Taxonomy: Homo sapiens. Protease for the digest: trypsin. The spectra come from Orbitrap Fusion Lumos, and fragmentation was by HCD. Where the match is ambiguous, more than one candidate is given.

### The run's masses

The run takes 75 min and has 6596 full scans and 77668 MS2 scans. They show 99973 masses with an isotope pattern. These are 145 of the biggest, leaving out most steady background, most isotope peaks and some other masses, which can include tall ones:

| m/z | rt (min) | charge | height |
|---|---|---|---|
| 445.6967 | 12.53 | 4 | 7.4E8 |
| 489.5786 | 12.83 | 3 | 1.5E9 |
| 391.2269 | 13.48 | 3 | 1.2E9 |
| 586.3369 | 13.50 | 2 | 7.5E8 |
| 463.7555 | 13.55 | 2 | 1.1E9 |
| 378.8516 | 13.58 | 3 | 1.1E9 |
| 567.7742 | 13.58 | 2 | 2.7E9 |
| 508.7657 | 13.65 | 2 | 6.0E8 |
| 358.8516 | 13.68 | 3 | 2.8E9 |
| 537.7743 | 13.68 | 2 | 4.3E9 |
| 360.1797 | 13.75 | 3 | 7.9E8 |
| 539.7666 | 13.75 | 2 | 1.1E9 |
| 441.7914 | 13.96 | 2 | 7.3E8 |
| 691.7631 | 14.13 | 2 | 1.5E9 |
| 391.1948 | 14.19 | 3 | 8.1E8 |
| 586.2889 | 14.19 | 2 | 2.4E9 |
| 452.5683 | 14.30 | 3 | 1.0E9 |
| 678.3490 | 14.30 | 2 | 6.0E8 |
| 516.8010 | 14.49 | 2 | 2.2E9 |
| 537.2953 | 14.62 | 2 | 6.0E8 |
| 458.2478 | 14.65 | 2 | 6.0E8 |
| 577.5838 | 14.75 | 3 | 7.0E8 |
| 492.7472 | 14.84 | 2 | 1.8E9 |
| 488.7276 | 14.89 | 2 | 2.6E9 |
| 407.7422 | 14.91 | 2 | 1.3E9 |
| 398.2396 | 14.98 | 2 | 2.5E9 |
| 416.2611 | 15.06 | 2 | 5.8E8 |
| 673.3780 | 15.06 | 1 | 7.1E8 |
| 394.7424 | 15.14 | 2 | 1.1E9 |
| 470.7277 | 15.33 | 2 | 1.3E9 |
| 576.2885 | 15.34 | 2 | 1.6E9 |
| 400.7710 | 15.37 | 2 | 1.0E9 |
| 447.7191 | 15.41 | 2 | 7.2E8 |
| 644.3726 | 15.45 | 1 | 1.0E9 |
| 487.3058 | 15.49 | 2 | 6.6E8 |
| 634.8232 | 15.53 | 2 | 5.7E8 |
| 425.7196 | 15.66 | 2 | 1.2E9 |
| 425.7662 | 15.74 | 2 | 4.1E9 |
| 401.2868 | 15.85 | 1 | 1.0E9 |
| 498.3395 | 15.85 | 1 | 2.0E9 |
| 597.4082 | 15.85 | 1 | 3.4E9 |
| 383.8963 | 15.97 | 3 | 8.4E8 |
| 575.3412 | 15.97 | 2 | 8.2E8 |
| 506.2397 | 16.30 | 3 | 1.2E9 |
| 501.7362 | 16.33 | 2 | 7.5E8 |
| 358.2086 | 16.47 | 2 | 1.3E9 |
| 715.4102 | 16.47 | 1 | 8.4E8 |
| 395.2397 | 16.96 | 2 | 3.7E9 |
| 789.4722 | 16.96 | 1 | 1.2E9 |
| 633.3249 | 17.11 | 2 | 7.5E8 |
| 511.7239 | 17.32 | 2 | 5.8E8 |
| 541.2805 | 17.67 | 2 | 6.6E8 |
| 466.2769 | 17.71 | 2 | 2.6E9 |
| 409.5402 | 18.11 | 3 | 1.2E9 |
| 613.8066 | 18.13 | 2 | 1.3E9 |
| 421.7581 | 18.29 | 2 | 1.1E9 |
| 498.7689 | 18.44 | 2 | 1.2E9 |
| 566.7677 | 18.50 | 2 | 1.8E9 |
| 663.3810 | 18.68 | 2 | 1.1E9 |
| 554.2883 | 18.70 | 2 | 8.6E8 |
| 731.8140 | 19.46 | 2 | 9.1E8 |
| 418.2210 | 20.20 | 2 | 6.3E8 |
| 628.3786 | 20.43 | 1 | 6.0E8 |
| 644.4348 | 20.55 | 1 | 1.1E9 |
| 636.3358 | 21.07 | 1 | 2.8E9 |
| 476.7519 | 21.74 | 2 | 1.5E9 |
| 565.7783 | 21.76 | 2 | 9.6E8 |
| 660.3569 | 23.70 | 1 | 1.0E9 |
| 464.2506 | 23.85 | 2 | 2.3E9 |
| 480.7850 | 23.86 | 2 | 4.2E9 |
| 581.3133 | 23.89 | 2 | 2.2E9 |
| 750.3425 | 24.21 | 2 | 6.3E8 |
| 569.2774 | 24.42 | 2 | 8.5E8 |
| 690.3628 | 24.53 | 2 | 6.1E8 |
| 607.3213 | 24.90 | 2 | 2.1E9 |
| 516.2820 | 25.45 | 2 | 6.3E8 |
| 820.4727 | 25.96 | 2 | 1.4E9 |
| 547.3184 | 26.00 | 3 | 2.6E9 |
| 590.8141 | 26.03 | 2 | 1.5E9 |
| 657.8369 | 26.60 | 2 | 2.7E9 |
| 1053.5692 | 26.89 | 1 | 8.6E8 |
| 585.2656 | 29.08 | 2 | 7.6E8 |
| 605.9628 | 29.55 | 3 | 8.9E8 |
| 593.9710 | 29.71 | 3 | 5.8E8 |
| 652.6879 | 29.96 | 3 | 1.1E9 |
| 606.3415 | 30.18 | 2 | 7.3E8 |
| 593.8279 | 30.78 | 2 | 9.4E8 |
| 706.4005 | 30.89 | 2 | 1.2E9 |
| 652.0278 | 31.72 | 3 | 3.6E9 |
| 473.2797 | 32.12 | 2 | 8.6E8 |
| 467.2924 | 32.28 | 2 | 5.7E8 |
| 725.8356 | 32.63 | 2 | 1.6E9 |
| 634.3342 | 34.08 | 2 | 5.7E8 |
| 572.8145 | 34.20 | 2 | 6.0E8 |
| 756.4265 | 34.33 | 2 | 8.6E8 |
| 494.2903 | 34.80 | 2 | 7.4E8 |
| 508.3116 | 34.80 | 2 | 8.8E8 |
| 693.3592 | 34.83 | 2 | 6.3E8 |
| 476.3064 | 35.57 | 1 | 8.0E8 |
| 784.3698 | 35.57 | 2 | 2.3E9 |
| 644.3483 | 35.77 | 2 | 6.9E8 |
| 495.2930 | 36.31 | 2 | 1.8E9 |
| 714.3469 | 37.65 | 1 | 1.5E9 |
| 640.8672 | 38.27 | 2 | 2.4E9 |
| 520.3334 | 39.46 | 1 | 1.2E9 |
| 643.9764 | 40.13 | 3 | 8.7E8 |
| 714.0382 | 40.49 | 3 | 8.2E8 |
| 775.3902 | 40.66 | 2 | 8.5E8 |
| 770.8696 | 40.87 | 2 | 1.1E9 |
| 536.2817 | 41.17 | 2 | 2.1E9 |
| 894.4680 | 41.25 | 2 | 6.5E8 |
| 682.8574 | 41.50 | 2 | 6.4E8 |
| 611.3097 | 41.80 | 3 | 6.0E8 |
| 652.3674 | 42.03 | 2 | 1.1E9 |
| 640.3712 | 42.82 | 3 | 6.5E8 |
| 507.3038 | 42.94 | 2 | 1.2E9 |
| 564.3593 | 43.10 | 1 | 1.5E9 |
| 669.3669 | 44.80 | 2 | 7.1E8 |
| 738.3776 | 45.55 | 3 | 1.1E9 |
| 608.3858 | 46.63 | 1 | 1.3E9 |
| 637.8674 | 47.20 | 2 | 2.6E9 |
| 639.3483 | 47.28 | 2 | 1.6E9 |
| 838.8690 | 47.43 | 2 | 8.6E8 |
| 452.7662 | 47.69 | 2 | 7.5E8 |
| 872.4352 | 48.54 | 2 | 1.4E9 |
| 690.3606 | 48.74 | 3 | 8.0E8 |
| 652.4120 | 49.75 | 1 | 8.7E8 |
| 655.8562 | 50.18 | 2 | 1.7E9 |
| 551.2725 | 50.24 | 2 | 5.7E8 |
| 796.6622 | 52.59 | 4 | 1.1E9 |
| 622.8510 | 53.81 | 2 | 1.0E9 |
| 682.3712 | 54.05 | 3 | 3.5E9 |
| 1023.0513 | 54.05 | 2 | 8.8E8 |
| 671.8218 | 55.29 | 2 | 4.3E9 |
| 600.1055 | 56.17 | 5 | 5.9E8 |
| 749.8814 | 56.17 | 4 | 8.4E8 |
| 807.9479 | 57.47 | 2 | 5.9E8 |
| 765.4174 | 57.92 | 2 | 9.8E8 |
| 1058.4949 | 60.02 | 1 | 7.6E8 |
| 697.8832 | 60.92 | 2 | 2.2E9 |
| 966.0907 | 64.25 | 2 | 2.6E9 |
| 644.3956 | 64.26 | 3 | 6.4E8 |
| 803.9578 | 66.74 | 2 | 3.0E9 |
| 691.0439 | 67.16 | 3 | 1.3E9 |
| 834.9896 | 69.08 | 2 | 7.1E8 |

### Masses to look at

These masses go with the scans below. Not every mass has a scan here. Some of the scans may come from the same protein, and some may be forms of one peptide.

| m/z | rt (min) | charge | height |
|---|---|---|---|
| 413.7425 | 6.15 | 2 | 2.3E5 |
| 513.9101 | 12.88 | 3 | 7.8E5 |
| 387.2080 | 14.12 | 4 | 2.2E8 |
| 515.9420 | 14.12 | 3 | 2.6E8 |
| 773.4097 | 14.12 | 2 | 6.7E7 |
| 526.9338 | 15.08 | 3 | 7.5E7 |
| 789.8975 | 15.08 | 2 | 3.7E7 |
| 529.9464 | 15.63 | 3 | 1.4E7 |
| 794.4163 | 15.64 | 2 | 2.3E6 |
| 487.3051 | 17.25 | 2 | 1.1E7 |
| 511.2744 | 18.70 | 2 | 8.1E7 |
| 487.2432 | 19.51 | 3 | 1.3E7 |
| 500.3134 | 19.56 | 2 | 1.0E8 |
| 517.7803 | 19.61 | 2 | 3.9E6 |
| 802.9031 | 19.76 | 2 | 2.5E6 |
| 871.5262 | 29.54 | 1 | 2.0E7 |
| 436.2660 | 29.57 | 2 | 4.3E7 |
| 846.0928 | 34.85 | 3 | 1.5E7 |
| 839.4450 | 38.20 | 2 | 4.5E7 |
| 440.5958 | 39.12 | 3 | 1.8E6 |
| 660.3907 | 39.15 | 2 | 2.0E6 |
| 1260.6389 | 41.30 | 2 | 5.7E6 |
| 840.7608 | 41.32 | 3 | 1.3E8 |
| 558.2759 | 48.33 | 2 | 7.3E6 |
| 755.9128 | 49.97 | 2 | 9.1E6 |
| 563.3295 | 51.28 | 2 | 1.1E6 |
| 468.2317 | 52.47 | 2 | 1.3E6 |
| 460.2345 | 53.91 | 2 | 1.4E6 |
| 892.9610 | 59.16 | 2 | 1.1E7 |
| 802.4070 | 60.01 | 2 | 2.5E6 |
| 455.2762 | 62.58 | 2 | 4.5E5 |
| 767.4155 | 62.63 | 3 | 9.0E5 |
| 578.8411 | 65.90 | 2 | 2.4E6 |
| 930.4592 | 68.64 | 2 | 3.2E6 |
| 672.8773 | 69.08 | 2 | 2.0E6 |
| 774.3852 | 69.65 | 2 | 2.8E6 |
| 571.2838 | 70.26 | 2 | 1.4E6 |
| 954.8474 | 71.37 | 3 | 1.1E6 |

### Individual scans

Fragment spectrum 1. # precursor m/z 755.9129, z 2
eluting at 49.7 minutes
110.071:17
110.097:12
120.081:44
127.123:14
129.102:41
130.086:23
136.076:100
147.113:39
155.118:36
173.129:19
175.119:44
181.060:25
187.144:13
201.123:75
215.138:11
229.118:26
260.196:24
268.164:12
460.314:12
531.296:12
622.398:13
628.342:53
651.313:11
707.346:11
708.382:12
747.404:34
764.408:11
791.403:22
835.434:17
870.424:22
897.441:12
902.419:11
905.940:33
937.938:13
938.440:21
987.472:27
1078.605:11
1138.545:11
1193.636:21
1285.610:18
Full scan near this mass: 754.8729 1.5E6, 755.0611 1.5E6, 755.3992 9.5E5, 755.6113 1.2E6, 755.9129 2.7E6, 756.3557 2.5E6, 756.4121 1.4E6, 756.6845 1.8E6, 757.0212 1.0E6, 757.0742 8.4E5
Fragment assignments: 120.08: F immonium, 127.12: a1, 129.10: y1-H2O, 130.09: y1-NH3, 136.08: Y immonium, 147.11: y1, 155.12: b1, 173.13: int SL-CO, 201.12: int SL, 260.20: y2, 460.31: y4, 531.30: y10-NH3²⁺, 651.31: b5, 747.40: parent-NH3²⁺, 764.41: b6, 835.43: b7, 1078.61: y10, 1138.55: b10, 1193.64: y11
Leading candidate: (+26)-KYDAFLASESLIK [50%]; else none of these [50%]
Source protein: Large ribosomal subunit protein uL1 (RPL10A, P62906), if the peptide is right

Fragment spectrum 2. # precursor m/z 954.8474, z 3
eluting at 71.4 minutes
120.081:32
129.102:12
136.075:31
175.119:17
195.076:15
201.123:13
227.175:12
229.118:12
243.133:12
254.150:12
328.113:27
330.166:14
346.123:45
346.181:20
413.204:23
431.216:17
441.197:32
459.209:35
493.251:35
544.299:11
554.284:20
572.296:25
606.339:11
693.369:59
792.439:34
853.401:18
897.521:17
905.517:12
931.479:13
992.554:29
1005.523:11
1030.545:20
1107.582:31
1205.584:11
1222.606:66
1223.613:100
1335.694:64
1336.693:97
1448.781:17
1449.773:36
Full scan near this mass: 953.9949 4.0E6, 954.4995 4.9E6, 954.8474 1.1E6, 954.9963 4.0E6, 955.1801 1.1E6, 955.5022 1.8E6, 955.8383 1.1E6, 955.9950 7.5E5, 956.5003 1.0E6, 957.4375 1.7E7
Fragment assignments: nothing assigned
Leading candidate: no reliable match

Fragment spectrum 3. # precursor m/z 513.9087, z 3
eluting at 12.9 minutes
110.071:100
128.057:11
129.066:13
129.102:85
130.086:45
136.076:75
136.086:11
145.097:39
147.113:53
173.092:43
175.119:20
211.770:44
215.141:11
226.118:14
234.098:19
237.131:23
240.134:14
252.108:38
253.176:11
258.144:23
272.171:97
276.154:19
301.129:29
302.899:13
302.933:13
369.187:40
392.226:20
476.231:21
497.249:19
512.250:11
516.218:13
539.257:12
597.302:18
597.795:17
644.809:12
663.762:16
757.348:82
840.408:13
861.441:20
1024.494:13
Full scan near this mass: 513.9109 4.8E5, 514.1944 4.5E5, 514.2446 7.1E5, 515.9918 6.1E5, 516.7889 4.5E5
Fragment assignments: 110.07: H immonium, 129.10: y1-H2O, 130.09: y1-NH3, 136.08: Y immonium, 147.11: y1, 234.10: b3-H2O, 252.11: b3, 258.14: y2-H2O, 276.15: y2, 516.22: b5, 644.81: y10²⁺, 861.44: y7, 1024.49: y8
Leading candidate: GGHYTYSENRVEK [85%]; else none of these [15%]
Source protein: Parkinson disease protein 7 (PARK7, Q99497)

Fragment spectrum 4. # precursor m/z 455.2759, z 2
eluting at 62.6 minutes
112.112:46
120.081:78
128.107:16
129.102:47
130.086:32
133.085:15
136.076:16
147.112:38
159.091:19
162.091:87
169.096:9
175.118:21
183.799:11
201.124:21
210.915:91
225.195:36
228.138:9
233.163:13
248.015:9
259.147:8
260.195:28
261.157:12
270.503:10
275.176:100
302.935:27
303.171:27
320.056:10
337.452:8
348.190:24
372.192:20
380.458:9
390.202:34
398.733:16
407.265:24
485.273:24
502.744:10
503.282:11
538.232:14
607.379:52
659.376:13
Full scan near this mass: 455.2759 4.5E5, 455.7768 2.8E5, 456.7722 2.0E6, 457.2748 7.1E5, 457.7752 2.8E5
Fragment assignments: 112.11: a1, 120.08: F immonium, 129.10: y1-H2O, 130.09: y1-NH3, 136.08: Y immonium, 147.11: y1, 201.12: int SL, 233.16: int LF-CO, 260.20: y2, 261.16: int LF, 275.18: a2, 303.17: b2, 348.19: int SLF, 372.19: b3-H2O, 390.20: b3, 407.27: y3, 485.27: b4-H2O, 503.28: b4, 607.38: y5
Leading candidate: (+26)-LYSLFLK [80%]; else none of these [20%]
Source protein: Succinate--CoA ligase [ADP-forming] subunit beta, mitochondrial (SUCLA2, Q9P2R7) (or a close relative), if the peptide is right

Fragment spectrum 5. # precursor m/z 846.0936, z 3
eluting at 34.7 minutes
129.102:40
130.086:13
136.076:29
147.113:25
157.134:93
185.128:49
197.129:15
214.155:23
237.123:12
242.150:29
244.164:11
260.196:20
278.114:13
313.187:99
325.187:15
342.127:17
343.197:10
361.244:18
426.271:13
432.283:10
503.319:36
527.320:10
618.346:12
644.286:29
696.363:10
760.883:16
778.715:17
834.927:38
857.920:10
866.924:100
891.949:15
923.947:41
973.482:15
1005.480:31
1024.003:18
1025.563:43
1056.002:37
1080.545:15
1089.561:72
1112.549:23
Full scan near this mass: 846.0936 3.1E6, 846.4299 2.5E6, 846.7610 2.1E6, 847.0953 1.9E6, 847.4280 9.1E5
Fragment assignments: 129.10: y1-H2O, 130.09: y1-NH3, 136.08: Y immonium, 147.11: y1, 157.13: a2, 185.13: b2, 214.16: int IQ-CO, 242.15: int IQ, 260.20: y2, 278.11: int YN, 313.19: b3, 325.19: int QLT-H2O, 342.13: int PDE, 343.20: int QLT, 361.24: y3, 426.27: b4, 432.28: y4, 503.32: y5, 527.32: b5, 618.35: y6, 644.29: int PDESSK, 696.36: y13²⁺, 760.88: y14²⁺, 834.93: y16-CH4SO²⁺, 857.92: y16-H2O²⁺, 866.92: y16²⁺, 891.95: y17-CH4SO²⁺, 923.95: y17²⁺, 973.48: y18-CH4SO²⁺, 1005.48: y18²⁺, 1024.00: y19-CH4SO²⁺, 1025.56: y10-CH4SO, 1056.00: y19²⁺, 1080.55: y20-CH4SO²⁺, 1089.56: y10, 1112.55: y20²⁺
Leading candidate: AIQLTYNPDESSKPNM(ox)IDAATLK [99%]
Source protein: Fibrinogen gamma chain (FGG, P02679)

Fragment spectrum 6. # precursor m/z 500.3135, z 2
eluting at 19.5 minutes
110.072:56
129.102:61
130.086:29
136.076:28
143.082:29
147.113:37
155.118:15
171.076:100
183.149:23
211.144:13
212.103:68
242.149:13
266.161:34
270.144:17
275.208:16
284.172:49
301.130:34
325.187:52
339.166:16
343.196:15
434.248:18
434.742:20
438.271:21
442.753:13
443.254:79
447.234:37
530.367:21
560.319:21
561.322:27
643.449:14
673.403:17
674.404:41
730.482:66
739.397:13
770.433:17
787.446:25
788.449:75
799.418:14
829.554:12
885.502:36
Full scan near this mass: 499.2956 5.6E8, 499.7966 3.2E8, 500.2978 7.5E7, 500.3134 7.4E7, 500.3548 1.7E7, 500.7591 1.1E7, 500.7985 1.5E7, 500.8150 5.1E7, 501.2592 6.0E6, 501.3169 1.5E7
Fragment assignments: 129.10: y1-H2O, 130.09: y1-NH3, 143.08: a2, 147.11: y1, 171.08: b2, 242.15: a3, 270.14: b3, 275.21: y2, 339.17: b4-H2O, 343.20: int SLAA, 530.37: y5, 643.45: y6, 730.48: y7, 829.55: y8
Leading candidate: (+26)-SGVSLAALKK [55%]; else none of these [45%]
Source protein: Histone H1.2 (H1-2, P16403) (or a close relative), if the peptide is right

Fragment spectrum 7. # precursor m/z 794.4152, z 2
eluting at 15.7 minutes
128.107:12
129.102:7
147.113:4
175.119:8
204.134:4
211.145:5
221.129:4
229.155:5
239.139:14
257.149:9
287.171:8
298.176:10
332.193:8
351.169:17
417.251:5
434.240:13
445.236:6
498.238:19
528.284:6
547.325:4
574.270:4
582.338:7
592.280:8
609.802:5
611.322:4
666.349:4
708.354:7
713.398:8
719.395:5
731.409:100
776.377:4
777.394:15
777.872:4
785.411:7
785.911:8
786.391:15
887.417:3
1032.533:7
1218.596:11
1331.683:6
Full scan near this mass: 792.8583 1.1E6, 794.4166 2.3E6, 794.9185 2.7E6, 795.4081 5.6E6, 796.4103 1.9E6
Fragment assignments: 128.11: a1, 129.10: y1-H2O, 147.11: y1, 229.16: a2, 239.14: b2-H2O, 257.15: b2, 332.19: y4, 582.34: y6, 609.80: y12²⁺, 666.35: y13²⁺, 708.35: y14-NH3²⁺, 719.40: y7, 785.41: parent-H2O²⁺, 785.91: parent-H2O²⁺+i, 1032.53: y10, 1218.60: y12, 1331.68: y13
Leading candidate: (ac)-LTIGEGQQHHLGGAK [85%]; else none of these [15%]
Source protein: Fibrinogen gamma chain (FGG, P02679)

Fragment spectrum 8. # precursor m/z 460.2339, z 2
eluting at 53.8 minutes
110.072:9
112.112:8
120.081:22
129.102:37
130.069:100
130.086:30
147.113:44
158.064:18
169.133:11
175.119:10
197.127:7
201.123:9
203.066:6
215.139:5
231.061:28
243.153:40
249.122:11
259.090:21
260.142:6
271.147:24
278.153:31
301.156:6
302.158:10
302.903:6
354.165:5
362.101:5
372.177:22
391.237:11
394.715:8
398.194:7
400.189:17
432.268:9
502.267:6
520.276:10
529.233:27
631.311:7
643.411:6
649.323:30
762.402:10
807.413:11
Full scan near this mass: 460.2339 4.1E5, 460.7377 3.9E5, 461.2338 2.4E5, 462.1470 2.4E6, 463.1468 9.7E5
Fragment assignments: 129.10: y1-H2O, 130.07: a1, 130.09: y1-NH3, 147.11: y1, 158.06: b1, 243.15: a2, 259.09: int EE, 260.14: y2-H2O, 271.15: b2, 278.15: y2, 354.17: int LEE-H2O, 372.18: int LEE, 391.24: y3, 400.19: b3, 502.27: y4-H2O, 520.28: y4, 529.23: b4, 631.31: y5-H2O, 649.32: y5, 762.40: y6
Leading candidate: (+26)-MLEEIMK [90%]
Source protein: Fibrinogen gamma chain (FGG, P02679)

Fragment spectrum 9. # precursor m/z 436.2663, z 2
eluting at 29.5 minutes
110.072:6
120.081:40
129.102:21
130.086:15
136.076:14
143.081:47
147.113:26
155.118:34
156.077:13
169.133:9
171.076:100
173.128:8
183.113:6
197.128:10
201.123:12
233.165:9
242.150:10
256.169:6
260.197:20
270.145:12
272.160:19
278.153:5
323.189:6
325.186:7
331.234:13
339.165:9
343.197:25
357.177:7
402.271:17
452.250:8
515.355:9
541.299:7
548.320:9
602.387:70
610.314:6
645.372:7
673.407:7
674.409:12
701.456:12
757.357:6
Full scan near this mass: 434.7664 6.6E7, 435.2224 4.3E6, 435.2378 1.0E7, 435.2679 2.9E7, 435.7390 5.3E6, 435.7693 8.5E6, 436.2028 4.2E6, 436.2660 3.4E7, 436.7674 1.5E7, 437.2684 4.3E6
Fragment assignments: 129.10: y1-H2O, 130.09: y1-NH3, 143.08: a2, 147.11: y1, 171.08: b2, 173.13: int SL-CO, 183.11: int SL-H2O, 201.12: int SL, 242.15: a3, 260.20: y2, 270.15: b3, 272.16: int SLA, 331.23: y3, 339.17: b4-H2O, 343.20: int SLAA, 357.18: b4, 402.27: y4, 452.25: b5-H2O, 515.36: y5, 541.30: b6, 602.39: y6, 701.46: y7
Leading candidate: (+26)-SGVSLAALK [85%]; else none of these [15%]
Source protein: Histone H1.2 (H1-2, P16403) (or a close relative)

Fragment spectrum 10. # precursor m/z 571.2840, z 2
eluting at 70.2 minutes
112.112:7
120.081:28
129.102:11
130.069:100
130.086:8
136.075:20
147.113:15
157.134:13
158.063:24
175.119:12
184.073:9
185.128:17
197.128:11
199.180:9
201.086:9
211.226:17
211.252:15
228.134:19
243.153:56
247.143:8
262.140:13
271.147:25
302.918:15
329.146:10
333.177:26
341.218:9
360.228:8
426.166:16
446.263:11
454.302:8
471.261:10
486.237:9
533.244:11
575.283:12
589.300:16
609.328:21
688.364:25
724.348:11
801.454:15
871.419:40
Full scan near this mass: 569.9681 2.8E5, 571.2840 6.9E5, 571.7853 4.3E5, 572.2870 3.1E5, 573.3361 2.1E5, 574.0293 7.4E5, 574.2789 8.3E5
Fragment assignments: 120.08: F immonium, 129.10: y1-H2O, 130.07: a1, 130.09: y1-NH3, 136.08: Y immonium, 147.11: y1, 157.13: int LA-CO, 158.06: b1, 185.13: int LA, 243.15: a2, 262.14: y2, 271.15: b2, 333.18: y3, 426.17: int FDY, 446.26: y4, 533.24: b4, 609.33: y5, 724.35: y6, 871.42: y7
Leading candidate: (+26)-MLFDYLADK [85%]; else none of these [15%]
Source protein: Eukaryotic translation initiation factor 3 subunit E (EIF3E, P60228)

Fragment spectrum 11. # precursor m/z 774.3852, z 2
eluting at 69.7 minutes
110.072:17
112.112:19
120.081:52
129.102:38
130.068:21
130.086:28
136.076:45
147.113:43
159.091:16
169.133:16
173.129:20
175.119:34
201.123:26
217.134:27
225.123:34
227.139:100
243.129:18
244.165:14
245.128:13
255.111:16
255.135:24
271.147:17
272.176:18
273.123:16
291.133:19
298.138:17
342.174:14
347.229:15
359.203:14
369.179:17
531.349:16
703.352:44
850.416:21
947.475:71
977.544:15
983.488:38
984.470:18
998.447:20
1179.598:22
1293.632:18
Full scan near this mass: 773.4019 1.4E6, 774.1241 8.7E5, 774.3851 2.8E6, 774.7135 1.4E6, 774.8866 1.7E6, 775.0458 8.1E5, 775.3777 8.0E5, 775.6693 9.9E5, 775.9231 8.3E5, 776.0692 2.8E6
Fragment assignments: 129.10: y1-H2O, 130.09: y1-NH3, 147.11: y1, 227.14: a2, 255.14: b2, 347.23: y3, 369.18: b3, 531.35: y5, 977.54: y9, 1179.60: y11, 1293.63: y12
Leading candidate: (+26)-DLNSDMDSILASLK [35%]; else none of these [65%]
Source protein: Trifunctional enzyme subunit alpha, mitochondrial (HADHA, P40939), if the peptide is right

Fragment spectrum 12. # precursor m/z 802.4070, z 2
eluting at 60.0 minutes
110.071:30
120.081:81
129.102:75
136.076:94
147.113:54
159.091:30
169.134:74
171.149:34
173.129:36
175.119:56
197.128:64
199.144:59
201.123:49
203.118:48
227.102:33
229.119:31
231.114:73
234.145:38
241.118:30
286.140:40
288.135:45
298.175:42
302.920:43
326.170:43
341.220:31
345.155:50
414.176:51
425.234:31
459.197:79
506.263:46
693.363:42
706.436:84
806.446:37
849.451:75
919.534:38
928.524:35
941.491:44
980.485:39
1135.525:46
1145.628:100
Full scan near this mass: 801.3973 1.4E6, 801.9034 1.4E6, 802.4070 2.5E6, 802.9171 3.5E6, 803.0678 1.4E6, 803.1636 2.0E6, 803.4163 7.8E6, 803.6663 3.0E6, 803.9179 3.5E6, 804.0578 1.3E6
Fragment assignments: 120.08: F immonium, 129.10: y1-H2O, 147.11: y1, 203.12: a2, 231.11: b2, 234.15: y2, 288.14: b3, 345.16: b4, 459.20: b5, 693.36: y6, 806.45: y7, 919.53: y8, 1145.63: y10
Leading candidate: (+26)-FGGGNPELLTQMVSK [90%]
Source protein: Trifunctional enzyme subunit alpha, mitochondrial (HADHA, P40939)

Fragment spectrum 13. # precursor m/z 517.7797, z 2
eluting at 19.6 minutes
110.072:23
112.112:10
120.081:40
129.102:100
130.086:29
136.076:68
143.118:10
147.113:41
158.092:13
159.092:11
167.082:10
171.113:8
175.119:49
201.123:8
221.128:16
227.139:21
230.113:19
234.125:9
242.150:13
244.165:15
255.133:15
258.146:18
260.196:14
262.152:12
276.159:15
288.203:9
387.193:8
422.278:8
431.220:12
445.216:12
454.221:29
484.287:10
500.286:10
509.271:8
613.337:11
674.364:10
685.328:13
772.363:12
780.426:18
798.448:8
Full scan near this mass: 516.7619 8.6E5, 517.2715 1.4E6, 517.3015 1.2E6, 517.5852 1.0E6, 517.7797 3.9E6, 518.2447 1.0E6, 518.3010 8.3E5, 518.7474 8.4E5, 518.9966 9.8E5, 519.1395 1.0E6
Fragment assignments: 112.11: a1, 120.08: F immonium, 129.10: y1-H2O, 130.09: y1-NH3, 147.11: y1, 227.14: a2, 255.13: b2, 422.28: y3, 509.27: parent-NH3²⁺, 780.43: y7
Leading candidate: (+26)-LDGSVDFKK [40%]; else none of these [60%]
Source protein: Fibrinogen gamma chain (FGG, P02679), if the peptide is right

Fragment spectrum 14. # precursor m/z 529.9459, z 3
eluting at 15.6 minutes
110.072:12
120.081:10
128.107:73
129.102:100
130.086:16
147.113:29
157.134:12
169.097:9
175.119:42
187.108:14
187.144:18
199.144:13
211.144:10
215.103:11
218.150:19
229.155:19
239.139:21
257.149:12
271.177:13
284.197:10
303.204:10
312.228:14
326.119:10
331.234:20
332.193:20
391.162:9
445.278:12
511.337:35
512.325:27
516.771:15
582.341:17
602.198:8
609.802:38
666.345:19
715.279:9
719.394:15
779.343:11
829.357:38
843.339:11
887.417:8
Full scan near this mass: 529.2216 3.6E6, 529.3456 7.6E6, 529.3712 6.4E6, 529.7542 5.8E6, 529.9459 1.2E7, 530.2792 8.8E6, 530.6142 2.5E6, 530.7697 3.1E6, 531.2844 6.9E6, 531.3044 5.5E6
Same neutral mass as scan 7, in a different charge state and at about the same time. The peaks in common include scan 7's b2, y1, y4, y6, y7, y12²⁺ and y13²⁺.
Fragment assignments: 110.07: H immonium, 128.11: a1, 129.10: y1-H2O, 130.09: y1-NH3, 147.11: y1, 218.15: y2, 229.16: a2, 239.14: b2-H2O, 257.15: b2, 332.19: y4, 445.28: y5, 516.77: y10²⁺, 582.34: y6, 609.80: y12²⁺, 666.35: y13²⁺, 719.39: y7
Leading candidate: (ac)-LTIGEGQQHHLGGAK [85%]; else none of these [15%]
Source protein: Fibrinogen gamma chain (FGG, P02679)

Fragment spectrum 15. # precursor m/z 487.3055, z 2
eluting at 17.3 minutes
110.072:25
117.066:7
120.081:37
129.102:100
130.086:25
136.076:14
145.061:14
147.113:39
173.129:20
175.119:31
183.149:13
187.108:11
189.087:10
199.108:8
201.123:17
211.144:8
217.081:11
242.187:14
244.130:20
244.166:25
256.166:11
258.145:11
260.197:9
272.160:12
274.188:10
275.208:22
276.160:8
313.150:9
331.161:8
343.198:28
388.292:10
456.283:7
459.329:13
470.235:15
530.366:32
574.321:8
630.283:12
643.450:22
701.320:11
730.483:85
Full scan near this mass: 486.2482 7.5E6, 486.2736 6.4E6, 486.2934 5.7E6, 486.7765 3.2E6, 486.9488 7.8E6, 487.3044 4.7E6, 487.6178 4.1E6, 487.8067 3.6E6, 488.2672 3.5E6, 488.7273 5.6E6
Fragment assignments: 117.07: a2, 129.10: y1-H2O, 130.09: y1-NH3, 145.06: b2, 147.11: y1, 244.13: b3, 256.17: int LAA, 272.16: int SLA, 275.21: y2, 313.15: b4-H2O, 331.16: b4, 343.20: int SLAA, 388.29: y3, 459.33: y4, 530.37: y5, 643.45: y6, 730.48: y7
Leading candidate: SGVSLAALKK [99%]
Source protein: Histone H1.2 (H1-2, P16403) (or a close relative)

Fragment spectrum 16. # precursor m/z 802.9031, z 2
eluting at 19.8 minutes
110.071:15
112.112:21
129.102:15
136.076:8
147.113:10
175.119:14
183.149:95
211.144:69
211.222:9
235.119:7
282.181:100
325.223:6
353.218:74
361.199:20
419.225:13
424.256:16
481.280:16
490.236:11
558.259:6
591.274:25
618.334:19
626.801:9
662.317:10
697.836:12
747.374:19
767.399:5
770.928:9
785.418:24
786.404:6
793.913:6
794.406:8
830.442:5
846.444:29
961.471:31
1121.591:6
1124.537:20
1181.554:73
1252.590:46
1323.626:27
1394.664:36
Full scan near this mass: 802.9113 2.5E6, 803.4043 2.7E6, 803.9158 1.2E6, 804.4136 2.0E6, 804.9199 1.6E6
Fragment assignments: 136.08: Y immonium, 175.12: y1, 183.15: a2, 211.14: b2, 282.18: b3, 325.22: a4, 353.22: b4, 424.26: b5, 481.28: b6, 490.24: y4, 618.33: y5, 626.80: y11²⁺, 662.32: y12²⁺, 697.84: y13²⁺, 747.37: y6, 846.44: y7, 961.47: y8, 1124.54: y9, 1181.55: y10, 1252.59: y11, 1323.63: y12, 1394.66: y13
Leading candidate: (+26)-ALAAAGYDVEKNNSR [85%]; else none of these [15%]
Source protein: Histone H1.2 (H1-2, P16403) (or a close relative)

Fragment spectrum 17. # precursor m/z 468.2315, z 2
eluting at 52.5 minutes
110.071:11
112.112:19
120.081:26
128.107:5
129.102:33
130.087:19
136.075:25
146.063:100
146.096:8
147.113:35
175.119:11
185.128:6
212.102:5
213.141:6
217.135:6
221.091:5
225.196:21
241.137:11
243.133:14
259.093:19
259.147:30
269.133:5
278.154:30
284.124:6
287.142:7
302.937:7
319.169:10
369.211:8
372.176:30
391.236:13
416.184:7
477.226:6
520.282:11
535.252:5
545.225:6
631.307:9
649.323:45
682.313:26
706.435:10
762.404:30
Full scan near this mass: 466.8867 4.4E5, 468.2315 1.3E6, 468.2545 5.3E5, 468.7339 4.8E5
Against scan 8, the neutral mass is about 16.00 Da heavier. The peaks in common include scan 8's y1, y2, y3, y4, y5 and y6. Shifted by that mass: that scan's b2 to 287.14, b3 to 416.18, b4 to 545.23.
Fragment assignments: 129.10: y1-H2O, 130.09: y1-NH3, 146.06: a1, 147.11: y1, 243.13: int LE, 259.09: int EE, 259.15: a2, 269.13: b2-H2O, 278.15: y2, 287.14: b2, 372.18: int LEE, 391.24: y3, 416.18: b3, 520.28: y4, 545.23: b4, 631.31: y5-H2O, 649.32: y5, 762.40: y6
Leading candidate: (+26)-M(ox)LEEIMK [90%]
Source protein: Fibrinogen gamma chain (FGG, P02679)

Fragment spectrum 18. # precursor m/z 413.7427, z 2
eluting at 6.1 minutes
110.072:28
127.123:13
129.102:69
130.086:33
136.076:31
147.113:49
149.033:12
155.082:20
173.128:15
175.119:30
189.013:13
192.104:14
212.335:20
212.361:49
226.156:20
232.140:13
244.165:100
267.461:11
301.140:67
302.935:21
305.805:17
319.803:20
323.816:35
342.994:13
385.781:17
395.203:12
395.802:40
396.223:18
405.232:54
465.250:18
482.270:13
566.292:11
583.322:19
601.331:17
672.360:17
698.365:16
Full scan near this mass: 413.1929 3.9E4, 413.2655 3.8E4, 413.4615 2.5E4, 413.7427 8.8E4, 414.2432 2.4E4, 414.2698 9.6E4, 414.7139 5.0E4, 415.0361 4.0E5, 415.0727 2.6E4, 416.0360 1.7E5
Fragment assignments: 127.12: a1, 129.10: y1-H2O, 130.09: y1-NH3, 147.11: y1, 226.16: b2, 244.17: y2, 405.23: parent-NH3²⁺, 465.25: b6-NH3, 482.27: b6, 566.29: b7-NH3, 583.32: b7, 601.33: y7, 672.36: y8
Leading candidate: (+26)-KAAGGATPK [85%]; else none of these [15%]
Source protein: Histone H1.2 (H1-2, P16403)

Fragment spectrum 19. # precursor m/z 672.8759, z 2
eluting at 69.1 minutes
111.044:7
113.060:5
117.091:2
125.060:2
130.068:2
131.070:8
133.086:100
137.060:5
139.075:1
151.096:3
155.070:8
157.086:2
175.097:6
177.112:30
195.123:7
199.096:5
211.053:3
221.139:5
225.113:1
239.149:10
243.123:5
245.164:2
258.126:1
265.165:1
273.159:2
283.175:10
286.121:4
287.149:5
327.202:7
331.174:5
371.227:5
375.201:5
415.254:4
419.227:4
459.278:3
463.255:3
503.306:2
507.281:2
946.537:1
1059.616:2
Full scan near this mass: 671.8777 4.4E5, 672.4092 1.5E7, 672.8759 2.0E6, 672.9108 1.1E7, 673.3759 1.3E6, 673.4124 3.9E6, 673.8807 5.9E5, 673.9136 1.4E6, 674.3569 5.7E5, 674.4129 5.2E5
Fragment assignments: nothing assigned
Leading candidate: no peptide assigned

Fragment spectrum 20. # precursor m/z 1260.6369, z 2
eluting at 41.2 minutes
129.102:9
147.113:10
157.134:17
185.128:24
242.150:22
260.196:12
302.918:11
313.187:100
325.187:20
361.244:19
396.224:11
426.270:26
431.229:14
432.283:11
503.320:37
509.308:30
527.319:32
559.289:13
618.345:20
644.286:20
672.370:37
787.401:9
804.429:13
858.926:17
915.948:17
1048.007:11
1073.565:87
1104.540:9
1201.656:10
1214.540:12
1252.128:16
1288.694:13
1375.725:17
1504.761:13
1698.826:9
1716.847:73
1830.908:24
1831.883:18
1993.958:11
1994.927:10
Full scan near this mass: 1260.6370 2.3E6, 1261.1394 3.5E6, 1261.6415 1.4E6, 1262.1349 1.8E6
Relative to scan 5, this peptide measures about 16.00 Da lighter. The peaks in common include scan 5's b4, b5, y1, y2, y3, y4, y5 and y6. Shifted by that mass, divided by the ion's charge: scan 5's y10 to 1073.57, y16²⁺ to 858.93, y17²⁺ to 915.95, y19²⁺ to 1048.01, y20²⁺ to 1104.54.
Fragment assignments: 129.10: y1-H2O, 147.11: y1, 157.13: a2, 185.13: b2, 242.15: int IQ, 260.20: y2, 313.19: b3, 361.24: y3, 426.27: b4, 432.28: y4, 503.32: y5, 509.31: b5-H2O, 527.32: b5, 618.35: y6, 644.29: int PDESSK, 672.37: b6-H2O, 787.40: b7-NH3, 804.43: b7, 858.93: y16²⁺, 915.95: y17²⁺, 1048.01: y19²⁺, 1073.57: y10, 1104.54: y20²⁺, 1201.66: y11, 1252.13: parent-NH3²⁺, 1288.69: y12, 1375.73: y13, 1504.76: y14, 1698.83: y16-H2O, 1716.85: y16, 1993.96: y18
Leading candidate: AIQLTYNPDESSKPNMIDAATLK [99%]
Source protein: Fibrinogen gamma chain (FGG, P02679)

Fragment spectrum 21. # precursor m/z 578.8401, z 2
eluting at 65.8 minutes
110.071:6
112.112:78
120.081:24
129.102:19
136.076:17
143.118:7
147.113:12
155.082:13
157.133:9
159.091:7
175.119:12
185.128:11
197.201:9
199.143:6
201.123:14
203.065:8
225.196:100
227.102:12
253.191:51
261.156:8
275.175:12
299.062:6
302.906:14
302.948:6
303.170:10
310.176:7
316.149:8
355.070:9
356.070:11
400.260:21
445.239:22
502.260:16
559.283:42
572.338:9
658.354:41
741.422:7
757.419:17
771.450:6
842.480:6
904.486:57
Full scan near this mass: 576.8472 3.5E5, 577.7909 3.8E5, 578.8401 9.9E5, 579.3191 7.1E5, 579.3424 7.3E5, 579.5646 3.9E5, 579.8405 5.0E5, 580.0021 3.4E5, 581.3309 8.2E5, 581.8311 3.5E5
Fragment assignments: 112.11: a1, 120.08: F immonium, 129.10: y1-H2O, 147.11: y1, 155.08: int GP, 199.14: int VV, 225.20: a2, 253.19: b2, 400.26: b3, 445.24: y5, 502.26: y6, 559.28: y7, 658.35: y8, 757.42: y9, 904.49: y10
Leading candidate: (+26)-IIFVVGGPGSGK [75%]; else none of these [25%]
Source protein: Adenylate kinase isoenzyme 1 (AK1, P00568), if the peptide is right

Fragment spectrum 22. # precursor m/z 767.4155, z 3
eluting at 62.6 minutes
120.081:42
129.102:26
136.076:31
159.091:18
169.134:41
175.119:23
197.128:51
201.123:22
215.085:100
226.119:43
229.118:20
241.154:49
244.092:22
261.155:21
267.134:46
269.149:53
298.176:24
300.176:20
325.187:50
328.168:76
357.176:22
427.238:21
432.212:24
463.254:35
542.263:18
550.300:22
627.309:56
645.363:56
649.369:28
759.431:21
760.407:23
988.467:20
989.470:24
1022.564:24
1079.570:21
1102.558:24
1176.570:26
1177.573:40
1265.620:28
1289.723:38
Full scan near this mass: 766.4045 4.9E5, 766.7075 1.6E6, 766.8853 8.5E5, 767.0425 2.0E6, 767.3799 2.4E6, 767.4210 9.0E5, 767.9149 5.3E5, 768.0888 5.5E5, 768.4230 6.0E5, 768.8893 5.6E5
Fragment assignments: 175.12: y1, 215.09: b2, 300.18: a3, 325.19: int LGPG, 328.17: b3, 357.18: int DQL, 427.24: b4, 463.25: y8²⁺, 542.26: b5, 627.31: y5, 645.36: y12²⁺, 1022.56: y9, 1289.72: y12
Leading candidate: (+26)-MGLVDQLVEPLGPGLKPPEER [90%]
Source protein: Trifunctional enzyme subunit alpha, mitochondrial (HADHA, P40939)

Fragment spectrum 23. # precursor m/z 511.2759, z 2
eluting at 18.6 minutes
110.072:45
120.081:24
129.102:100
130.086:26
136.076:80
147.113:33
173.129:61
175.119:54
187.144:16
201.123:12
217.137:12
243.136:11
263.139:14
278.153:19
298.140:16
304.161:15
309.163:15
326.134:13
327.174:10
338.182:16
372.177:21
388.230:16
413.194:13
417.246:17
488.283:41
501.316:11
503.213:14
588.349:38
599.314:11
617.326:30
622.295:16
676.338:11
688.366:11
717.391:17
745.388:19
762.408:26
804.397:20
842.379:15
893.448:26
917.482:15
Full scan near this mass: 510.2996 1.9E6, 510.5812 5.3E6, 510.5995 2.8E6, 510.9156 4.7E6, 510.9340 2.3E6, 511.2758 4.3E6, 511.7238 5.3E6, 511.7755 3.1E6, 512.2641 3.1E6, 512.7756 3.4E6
Against scan 8, this peptide measures about 102.08 Da heavier. Shared peaks include scan 8's y1, y2 and y6.
Fragment assignments: 129.10: y1-H2O, 130.09: y1-NH3, 147.11: y1, 278.15: y2, 745.39: y6-NH3, 762.41: y6, 893.45: y7
Leading candidate: KMLEEIMK [99%]
Source protein: Fibrinogen gamma chain (FGG, P02679)

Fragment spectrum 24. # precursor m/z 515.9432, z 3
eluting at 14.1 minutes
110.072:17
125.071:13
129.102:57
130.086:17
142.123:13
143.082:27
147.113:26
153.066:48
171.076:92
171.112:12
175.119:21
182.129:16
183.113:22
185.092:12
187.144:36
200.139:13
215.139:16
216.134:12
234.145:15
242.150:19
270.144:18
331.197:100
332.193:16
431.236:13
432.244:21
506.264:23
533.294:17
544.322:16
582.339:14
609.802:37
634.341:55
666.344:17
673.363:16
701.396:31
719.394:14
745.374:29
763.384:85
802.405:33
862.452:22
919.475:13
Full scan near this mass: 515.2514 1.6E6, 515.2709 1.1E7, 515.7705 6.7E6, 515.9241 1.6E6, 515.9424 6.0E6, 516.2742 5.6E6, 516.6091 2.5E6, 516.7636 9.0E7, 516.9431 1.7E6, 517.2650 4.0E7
Against scan 7, the neutral mass is about 42.01 Da lighter. Recurring here: scan 7's y1, y4, y6, y7, y12²⁺ and y13²⁺. Moved by the same mass: that scan's b2 to 215.14.
Fragment assignments: 110.07: H immonium, 129.10: y1-H2O, 130.09: y1-NH3, 147.11: y1, 187.14: a2, 200.14: y2-H2O, 215.14: b2, 332.19: y4, 582.34: y6, 609.80: y12²⁺, 666.34: y13²⁺, 719.39: y7
Leading candidate: LTIGEGQQHHLGGAK [90%]
Source protein: Fibrinogen gamma chain (FGG, P02679)

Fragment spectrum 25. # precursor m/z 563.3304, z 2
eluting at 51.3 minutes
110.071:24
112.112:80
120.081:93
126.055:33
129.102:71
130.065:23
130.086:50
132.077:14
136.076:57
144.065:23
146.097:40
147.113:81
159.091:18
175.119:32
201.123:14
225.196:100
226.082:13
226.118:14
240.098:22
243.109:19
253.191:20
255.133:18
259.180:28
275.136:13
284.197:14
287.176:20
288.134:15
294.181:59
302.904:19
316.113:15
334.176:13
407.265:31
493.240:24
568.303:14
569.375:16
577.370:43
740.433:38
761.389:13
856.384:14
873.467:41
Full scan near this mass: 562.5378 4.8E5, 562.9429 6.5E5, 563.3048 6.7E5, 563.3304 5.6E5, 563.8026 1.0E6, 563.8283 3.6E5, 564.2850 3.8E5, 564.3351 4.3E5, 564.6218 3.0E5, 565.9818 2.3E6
Fragment assignments: 112.11: a1, 129.10: y1-H2O, 130.09: y1-NH3, 147.11: y1, 225.20: a2, 253.19: b2, 316.11: int DEA, 568.30: b5, 740.43: y7-H2O, 873.47: y8
Leading candidate: (+26)-LLDEAIQAVK [35%]; else none of these [65%]
Source protein: Vacuolar protein sorting-associated protein 35 (VPS35, Q96QK1), if the peptide is right

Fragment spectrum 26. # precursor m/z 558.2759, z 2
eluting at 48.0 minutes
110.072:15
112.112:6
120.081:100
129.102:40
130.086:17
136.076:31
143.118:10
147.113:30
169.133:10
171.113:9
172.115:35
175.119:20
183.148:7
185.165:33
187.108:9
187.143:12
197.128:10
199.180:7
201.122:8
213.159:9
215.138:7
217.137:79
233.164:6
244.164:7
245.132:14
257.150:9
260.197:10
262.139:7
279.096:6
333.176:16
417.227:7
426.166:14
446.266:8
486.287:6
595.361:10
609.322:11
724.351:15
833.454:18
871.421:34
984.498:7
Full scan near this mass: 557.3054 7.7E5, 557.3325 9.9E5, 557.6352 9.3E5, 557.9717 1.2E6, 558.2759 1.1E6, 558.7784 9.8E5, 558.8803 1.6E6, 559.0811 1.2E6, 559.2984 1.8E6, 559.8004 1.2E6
Compared with scan 10, the neutral mass is about 26.02 Da lighter. Shared peaks include that scan's y1, y2, y3, y4, y5, y6 and y7. Moved by the same mass: that scan's b2 to 245.13.
Fragment assignments: 120.08: F immonium, 129.10: y1-H2O, 130.09: y1-NH3, 136.08: Y immonium, 147.11: y1, 217.14: a2, 245.13: b2, 262.14: y2, 279.10: int DY, 333.18: y3, 426.17: int FDY, 446.27: y4, 609.32: y5, 724.35: y6, 871.42: y7, 984.50: y8
Leading candidate: MLFDYLADK [99%]
Source protein: Eukaryotic translation initiation factor 3 subunit E (EIF3E, P60228)

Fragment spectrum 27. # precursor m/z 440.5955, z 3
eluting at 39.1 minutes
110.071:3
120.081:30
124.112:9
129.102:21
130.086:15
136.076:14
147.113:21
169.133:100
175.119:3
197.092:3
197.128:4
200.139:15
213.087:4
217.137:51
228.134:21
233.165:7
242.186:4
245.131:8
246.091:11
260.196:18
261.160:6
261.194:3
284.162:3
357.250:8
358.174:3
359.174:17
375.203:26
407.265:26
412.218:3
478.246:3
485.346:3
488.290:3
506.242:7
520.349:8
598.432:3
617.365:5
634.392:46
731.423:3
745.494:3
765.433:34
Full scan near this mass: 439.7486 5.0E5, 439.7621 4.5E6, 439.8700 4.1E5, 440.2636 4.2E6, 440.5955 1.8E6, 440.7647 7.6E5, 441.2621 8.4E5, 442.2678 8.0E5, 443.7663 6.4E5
Fragment assignments: 120.08: F immonium, 129.10: y1-H2O, 130.09: y1-NH3, 136.08: Y immonium, 147.11: y1, 242.19: y2-H2O, 260.20: y2, 357.25: y3, 412.22: b4, 485.35: y4, 598.43: y5, 745.49: y6
Leading candidate: (+26)-QSGLYFIKPLK [85%]; else none of these [15%]
Source protein: Fibrinogen gamma chain (FGG, P02679)

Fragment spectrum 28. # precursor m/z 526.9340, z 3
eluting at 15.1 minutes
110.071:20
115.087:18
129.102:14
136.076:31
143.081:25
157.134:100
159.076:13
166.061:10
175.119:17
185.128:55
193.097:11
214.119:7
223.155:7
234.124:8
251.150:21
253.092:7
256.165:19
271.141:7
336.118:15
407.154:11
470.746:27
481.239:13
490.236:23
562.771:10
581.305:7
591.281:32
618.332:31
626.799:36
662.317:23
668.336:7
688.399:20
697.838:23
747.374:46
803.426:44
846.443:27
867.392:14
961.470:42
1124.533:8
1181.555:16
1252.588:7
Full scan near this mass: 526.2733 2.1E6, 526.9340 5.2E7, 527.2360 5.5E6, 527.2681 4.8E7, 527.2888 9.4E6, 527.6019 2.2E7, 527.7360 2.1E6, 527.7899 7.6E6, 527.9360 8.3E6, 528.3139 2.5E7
Relative to scan 16, the neutral mass is about 26.01 Da lighter. Recurring here: that scan's y6, y7, y9, y10, y11, y11²⁺, y12²⁺ and y13²⁺. Shifted by that mass: scan 16's b2 to 185.13, b3 to 256.17.
Fragment assignments: 115.09: int AA-CO, 136.08: Y immonium, 143.08: int AA, 157.13: a2, 175.12: y1, 185.13: b2, 214.12: int AAA, 256.17: b3, 271.14: int AAAG, 336.12: int GYD, 407.15: int AGYD, 481.24: y8²⁺, 490.24: y4, 562.77: y9²⁺, 591.28: y10²⁺, 626.80: y11²⁺, 662.32: y12²⁺, 697.84: y13²⁺, 747.37: y6, 846.44: y7, 961.47: b10, 1124.53: y9, 1181.56: y10, 1252.59: y11
Leading candidate: ALAAAGYDVEKNNSR [99%]
Source protein: Histone H1.2 (H1-2, P16403) (or a close relative)

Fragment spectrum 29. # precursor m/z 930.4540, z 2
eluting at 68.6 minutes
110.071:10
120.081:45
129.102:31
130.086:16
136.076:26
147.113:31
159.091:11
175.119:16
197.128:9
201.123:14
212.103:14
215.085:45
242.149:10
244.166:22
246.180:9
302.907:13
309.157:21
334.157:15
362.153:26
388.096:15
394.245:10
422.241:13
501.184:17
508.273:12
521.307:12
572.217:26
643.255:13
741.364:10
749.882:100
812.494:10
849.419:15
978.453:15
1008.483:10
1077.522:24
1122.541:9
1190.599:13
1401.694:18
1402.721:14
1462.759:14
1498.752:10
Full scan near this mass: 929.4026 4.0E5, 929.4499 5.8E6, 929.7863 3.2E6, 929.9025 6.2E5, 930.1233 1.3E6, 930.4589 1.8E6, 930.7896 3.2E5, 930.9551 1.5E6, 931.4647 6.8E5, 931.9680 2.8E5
Fragment assignments: 120.08: F immonium, 129.10: y1-H2O, 130.09: y1-NH3, 147.11: y1, 212.10: int PN, 215.09: b2, 246.18: y2, 309.16: int PPN, 334.16: a3, 362.15: b3, 422.24: int PPNI, 521.31: int PPNIV, 741.36: y14-NH3²⁺, 749.88: y14²⁺, 849.42: y8, 978.45: y9, 1077.52: y10, 1190.60: y11, 1401.69: y13, 1498.75: y14
Leading candidate: (+26)-MGFPPNIVESAAENMVK [80%]; else none of these [20%]
Source protein: Succinate--CoA ligase [ADP-forming] subunit beta, mitochondrial (SUCLA2, Q9P2R7), if the peptide is right

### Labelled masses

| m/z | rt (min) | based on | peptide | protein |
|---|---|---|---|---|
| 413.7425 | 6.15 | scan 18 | (+26)-KAAGGATPK | H1-2 |
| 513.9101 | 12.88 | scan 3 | GGHYTYSENRVEK | PARK7 |
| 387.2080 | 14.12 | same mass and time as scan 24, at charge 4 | LTIGEGQQHHLGGAK | FGG |
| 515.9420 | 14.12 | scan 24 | LTIGEGQQHHLGGAK | FGG |
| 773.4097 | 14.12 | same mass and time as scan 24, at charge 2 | LTIGEGQQHHLGGAK | FGG |
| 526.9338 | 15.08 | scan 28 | ALAAAGYDVEKNNSR | H1-2 (or a close relative) |
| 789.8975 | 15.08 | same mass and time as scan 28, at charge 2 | ALAAAGYDVEKNNSR | H1-2 (or a close relative) |
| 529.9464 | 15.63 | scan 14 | (ac)-LTIGEGQQHHLGGAK | FGG |
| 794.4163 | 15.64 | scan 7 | (ac)-LTIGEGQQHHLGGAK | FGG |
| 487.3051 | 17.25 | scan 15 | SGVSLAALKK | H1-2 (or a close relative) |
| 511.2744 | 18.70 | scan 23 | KMLEEIMK | FGG |
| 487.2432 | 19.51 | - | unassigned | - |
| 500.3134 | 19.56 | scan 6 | (+26)-SGVSLAALKK (uncertain) | H1-2 (or a close relative), if the peptide is right |
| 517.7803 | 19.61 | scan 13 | (+26)-LDGSVDFKK (only a guess) | FGG, if the peptide is right |
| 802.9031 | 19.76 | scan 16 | (+26)-ALAAAGYDVEKNNSR | H1-2 (or a close relative) |
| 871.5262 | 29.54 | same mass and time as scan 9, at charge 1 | (+26)-SGVSLAALK | H1-2 (or a close relative) |
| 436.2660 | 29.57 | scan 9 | (+26)-SGVSLAALK | H1-2 (or a close relative) |
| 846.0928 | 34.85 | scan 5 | AIQLTYNPDESSKPNM(ox)IDAATLK | FGG |
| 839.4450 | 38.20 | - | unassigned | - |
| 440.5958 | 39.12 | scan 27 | (+26)-QSGLYFIKPLK | FGG |
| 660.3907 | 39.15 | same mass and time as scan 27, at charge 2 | (+26)-QSGLYFIKPLK | FGG |
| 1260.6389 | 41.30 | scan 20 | AIQLTYNPDESSKPNMIDAATLK | FGG |
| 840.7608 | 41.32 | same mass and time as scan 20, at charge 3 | AIQLTYNPDESSKPNMIDAATLK | FGG |
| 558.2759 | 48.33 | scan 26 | MLFDYLADK | EIF3E |
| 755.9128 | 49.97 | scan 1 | (+26)-KYDAFLASESLIK (only a guess) | RPL10A, if the peptide is right |
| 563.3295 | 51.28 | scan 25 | (+26)-LLDEAIQAVK (only a guess) | VPS35, if the peptide is right |
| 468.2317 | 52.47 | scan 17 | (+26)-M(ox)LEEIMK | FGG |
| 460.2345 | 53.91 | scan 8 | (+26)-MLEEIMK | FGG |
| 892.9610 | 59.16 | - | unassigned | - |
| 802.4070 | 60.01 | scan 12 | (+26)-FGGGNPELLTQMVSK | HADHA |
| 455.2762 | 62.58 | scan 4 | (+26)-LYSLFLK (uncertain) | SUCLA2 (or a close relative), if the peptide is right |
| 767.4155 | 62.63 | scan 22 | (+26)-MGLVDQLVEPLGPGLKPPEER | HADHA |
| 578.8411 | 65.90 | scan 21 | (+26)-IIFVVGGPGSGK (uncertain) | AK1, if the peptide is right |
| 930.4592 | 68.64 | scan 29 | (+26)-MGFPPNIVESAAENMVK (uncertain) | SUCLA2, if the peptide is right |
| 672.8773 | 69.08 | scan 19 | unassigned | - |
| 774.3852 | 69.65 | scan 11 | (+26)-DLNSDMDSILASLK (only a guess) | HADHA, if the peptide is right |
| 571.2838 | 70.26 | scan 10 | (+26)-MLFDYLADK | EIF3E |
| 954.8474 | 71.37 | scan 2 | unassigned | - |

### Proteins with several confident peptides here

- Scans 5, 7, 8, 14, 17, 20, 23, 24 and 27: 5 peptides of Fibrinogen gamma chain (FGG, P02679). These scans cover residues 89-111, 114-121, 189-199 and 418-432 of its 453 residues. Scan 13 may belong here too.
- Scans 9, 15, 16, 18 and 28: 4 peptides of Histone H1.2 (H1-2, P16403). These scans cover residues 55-79 and 140-148 of its 213 residues. 3 of the peptides could also come from a close relative. Scan 6 may belong here too.
- Scans 12 and 22: 2 peptides of Trifunctional enzyme subunit alpha, mitochondrial (HADHA, P40939). These scans cover residues 215-235 and 611-625 of its 763 residues. Scan 11 may belong here too.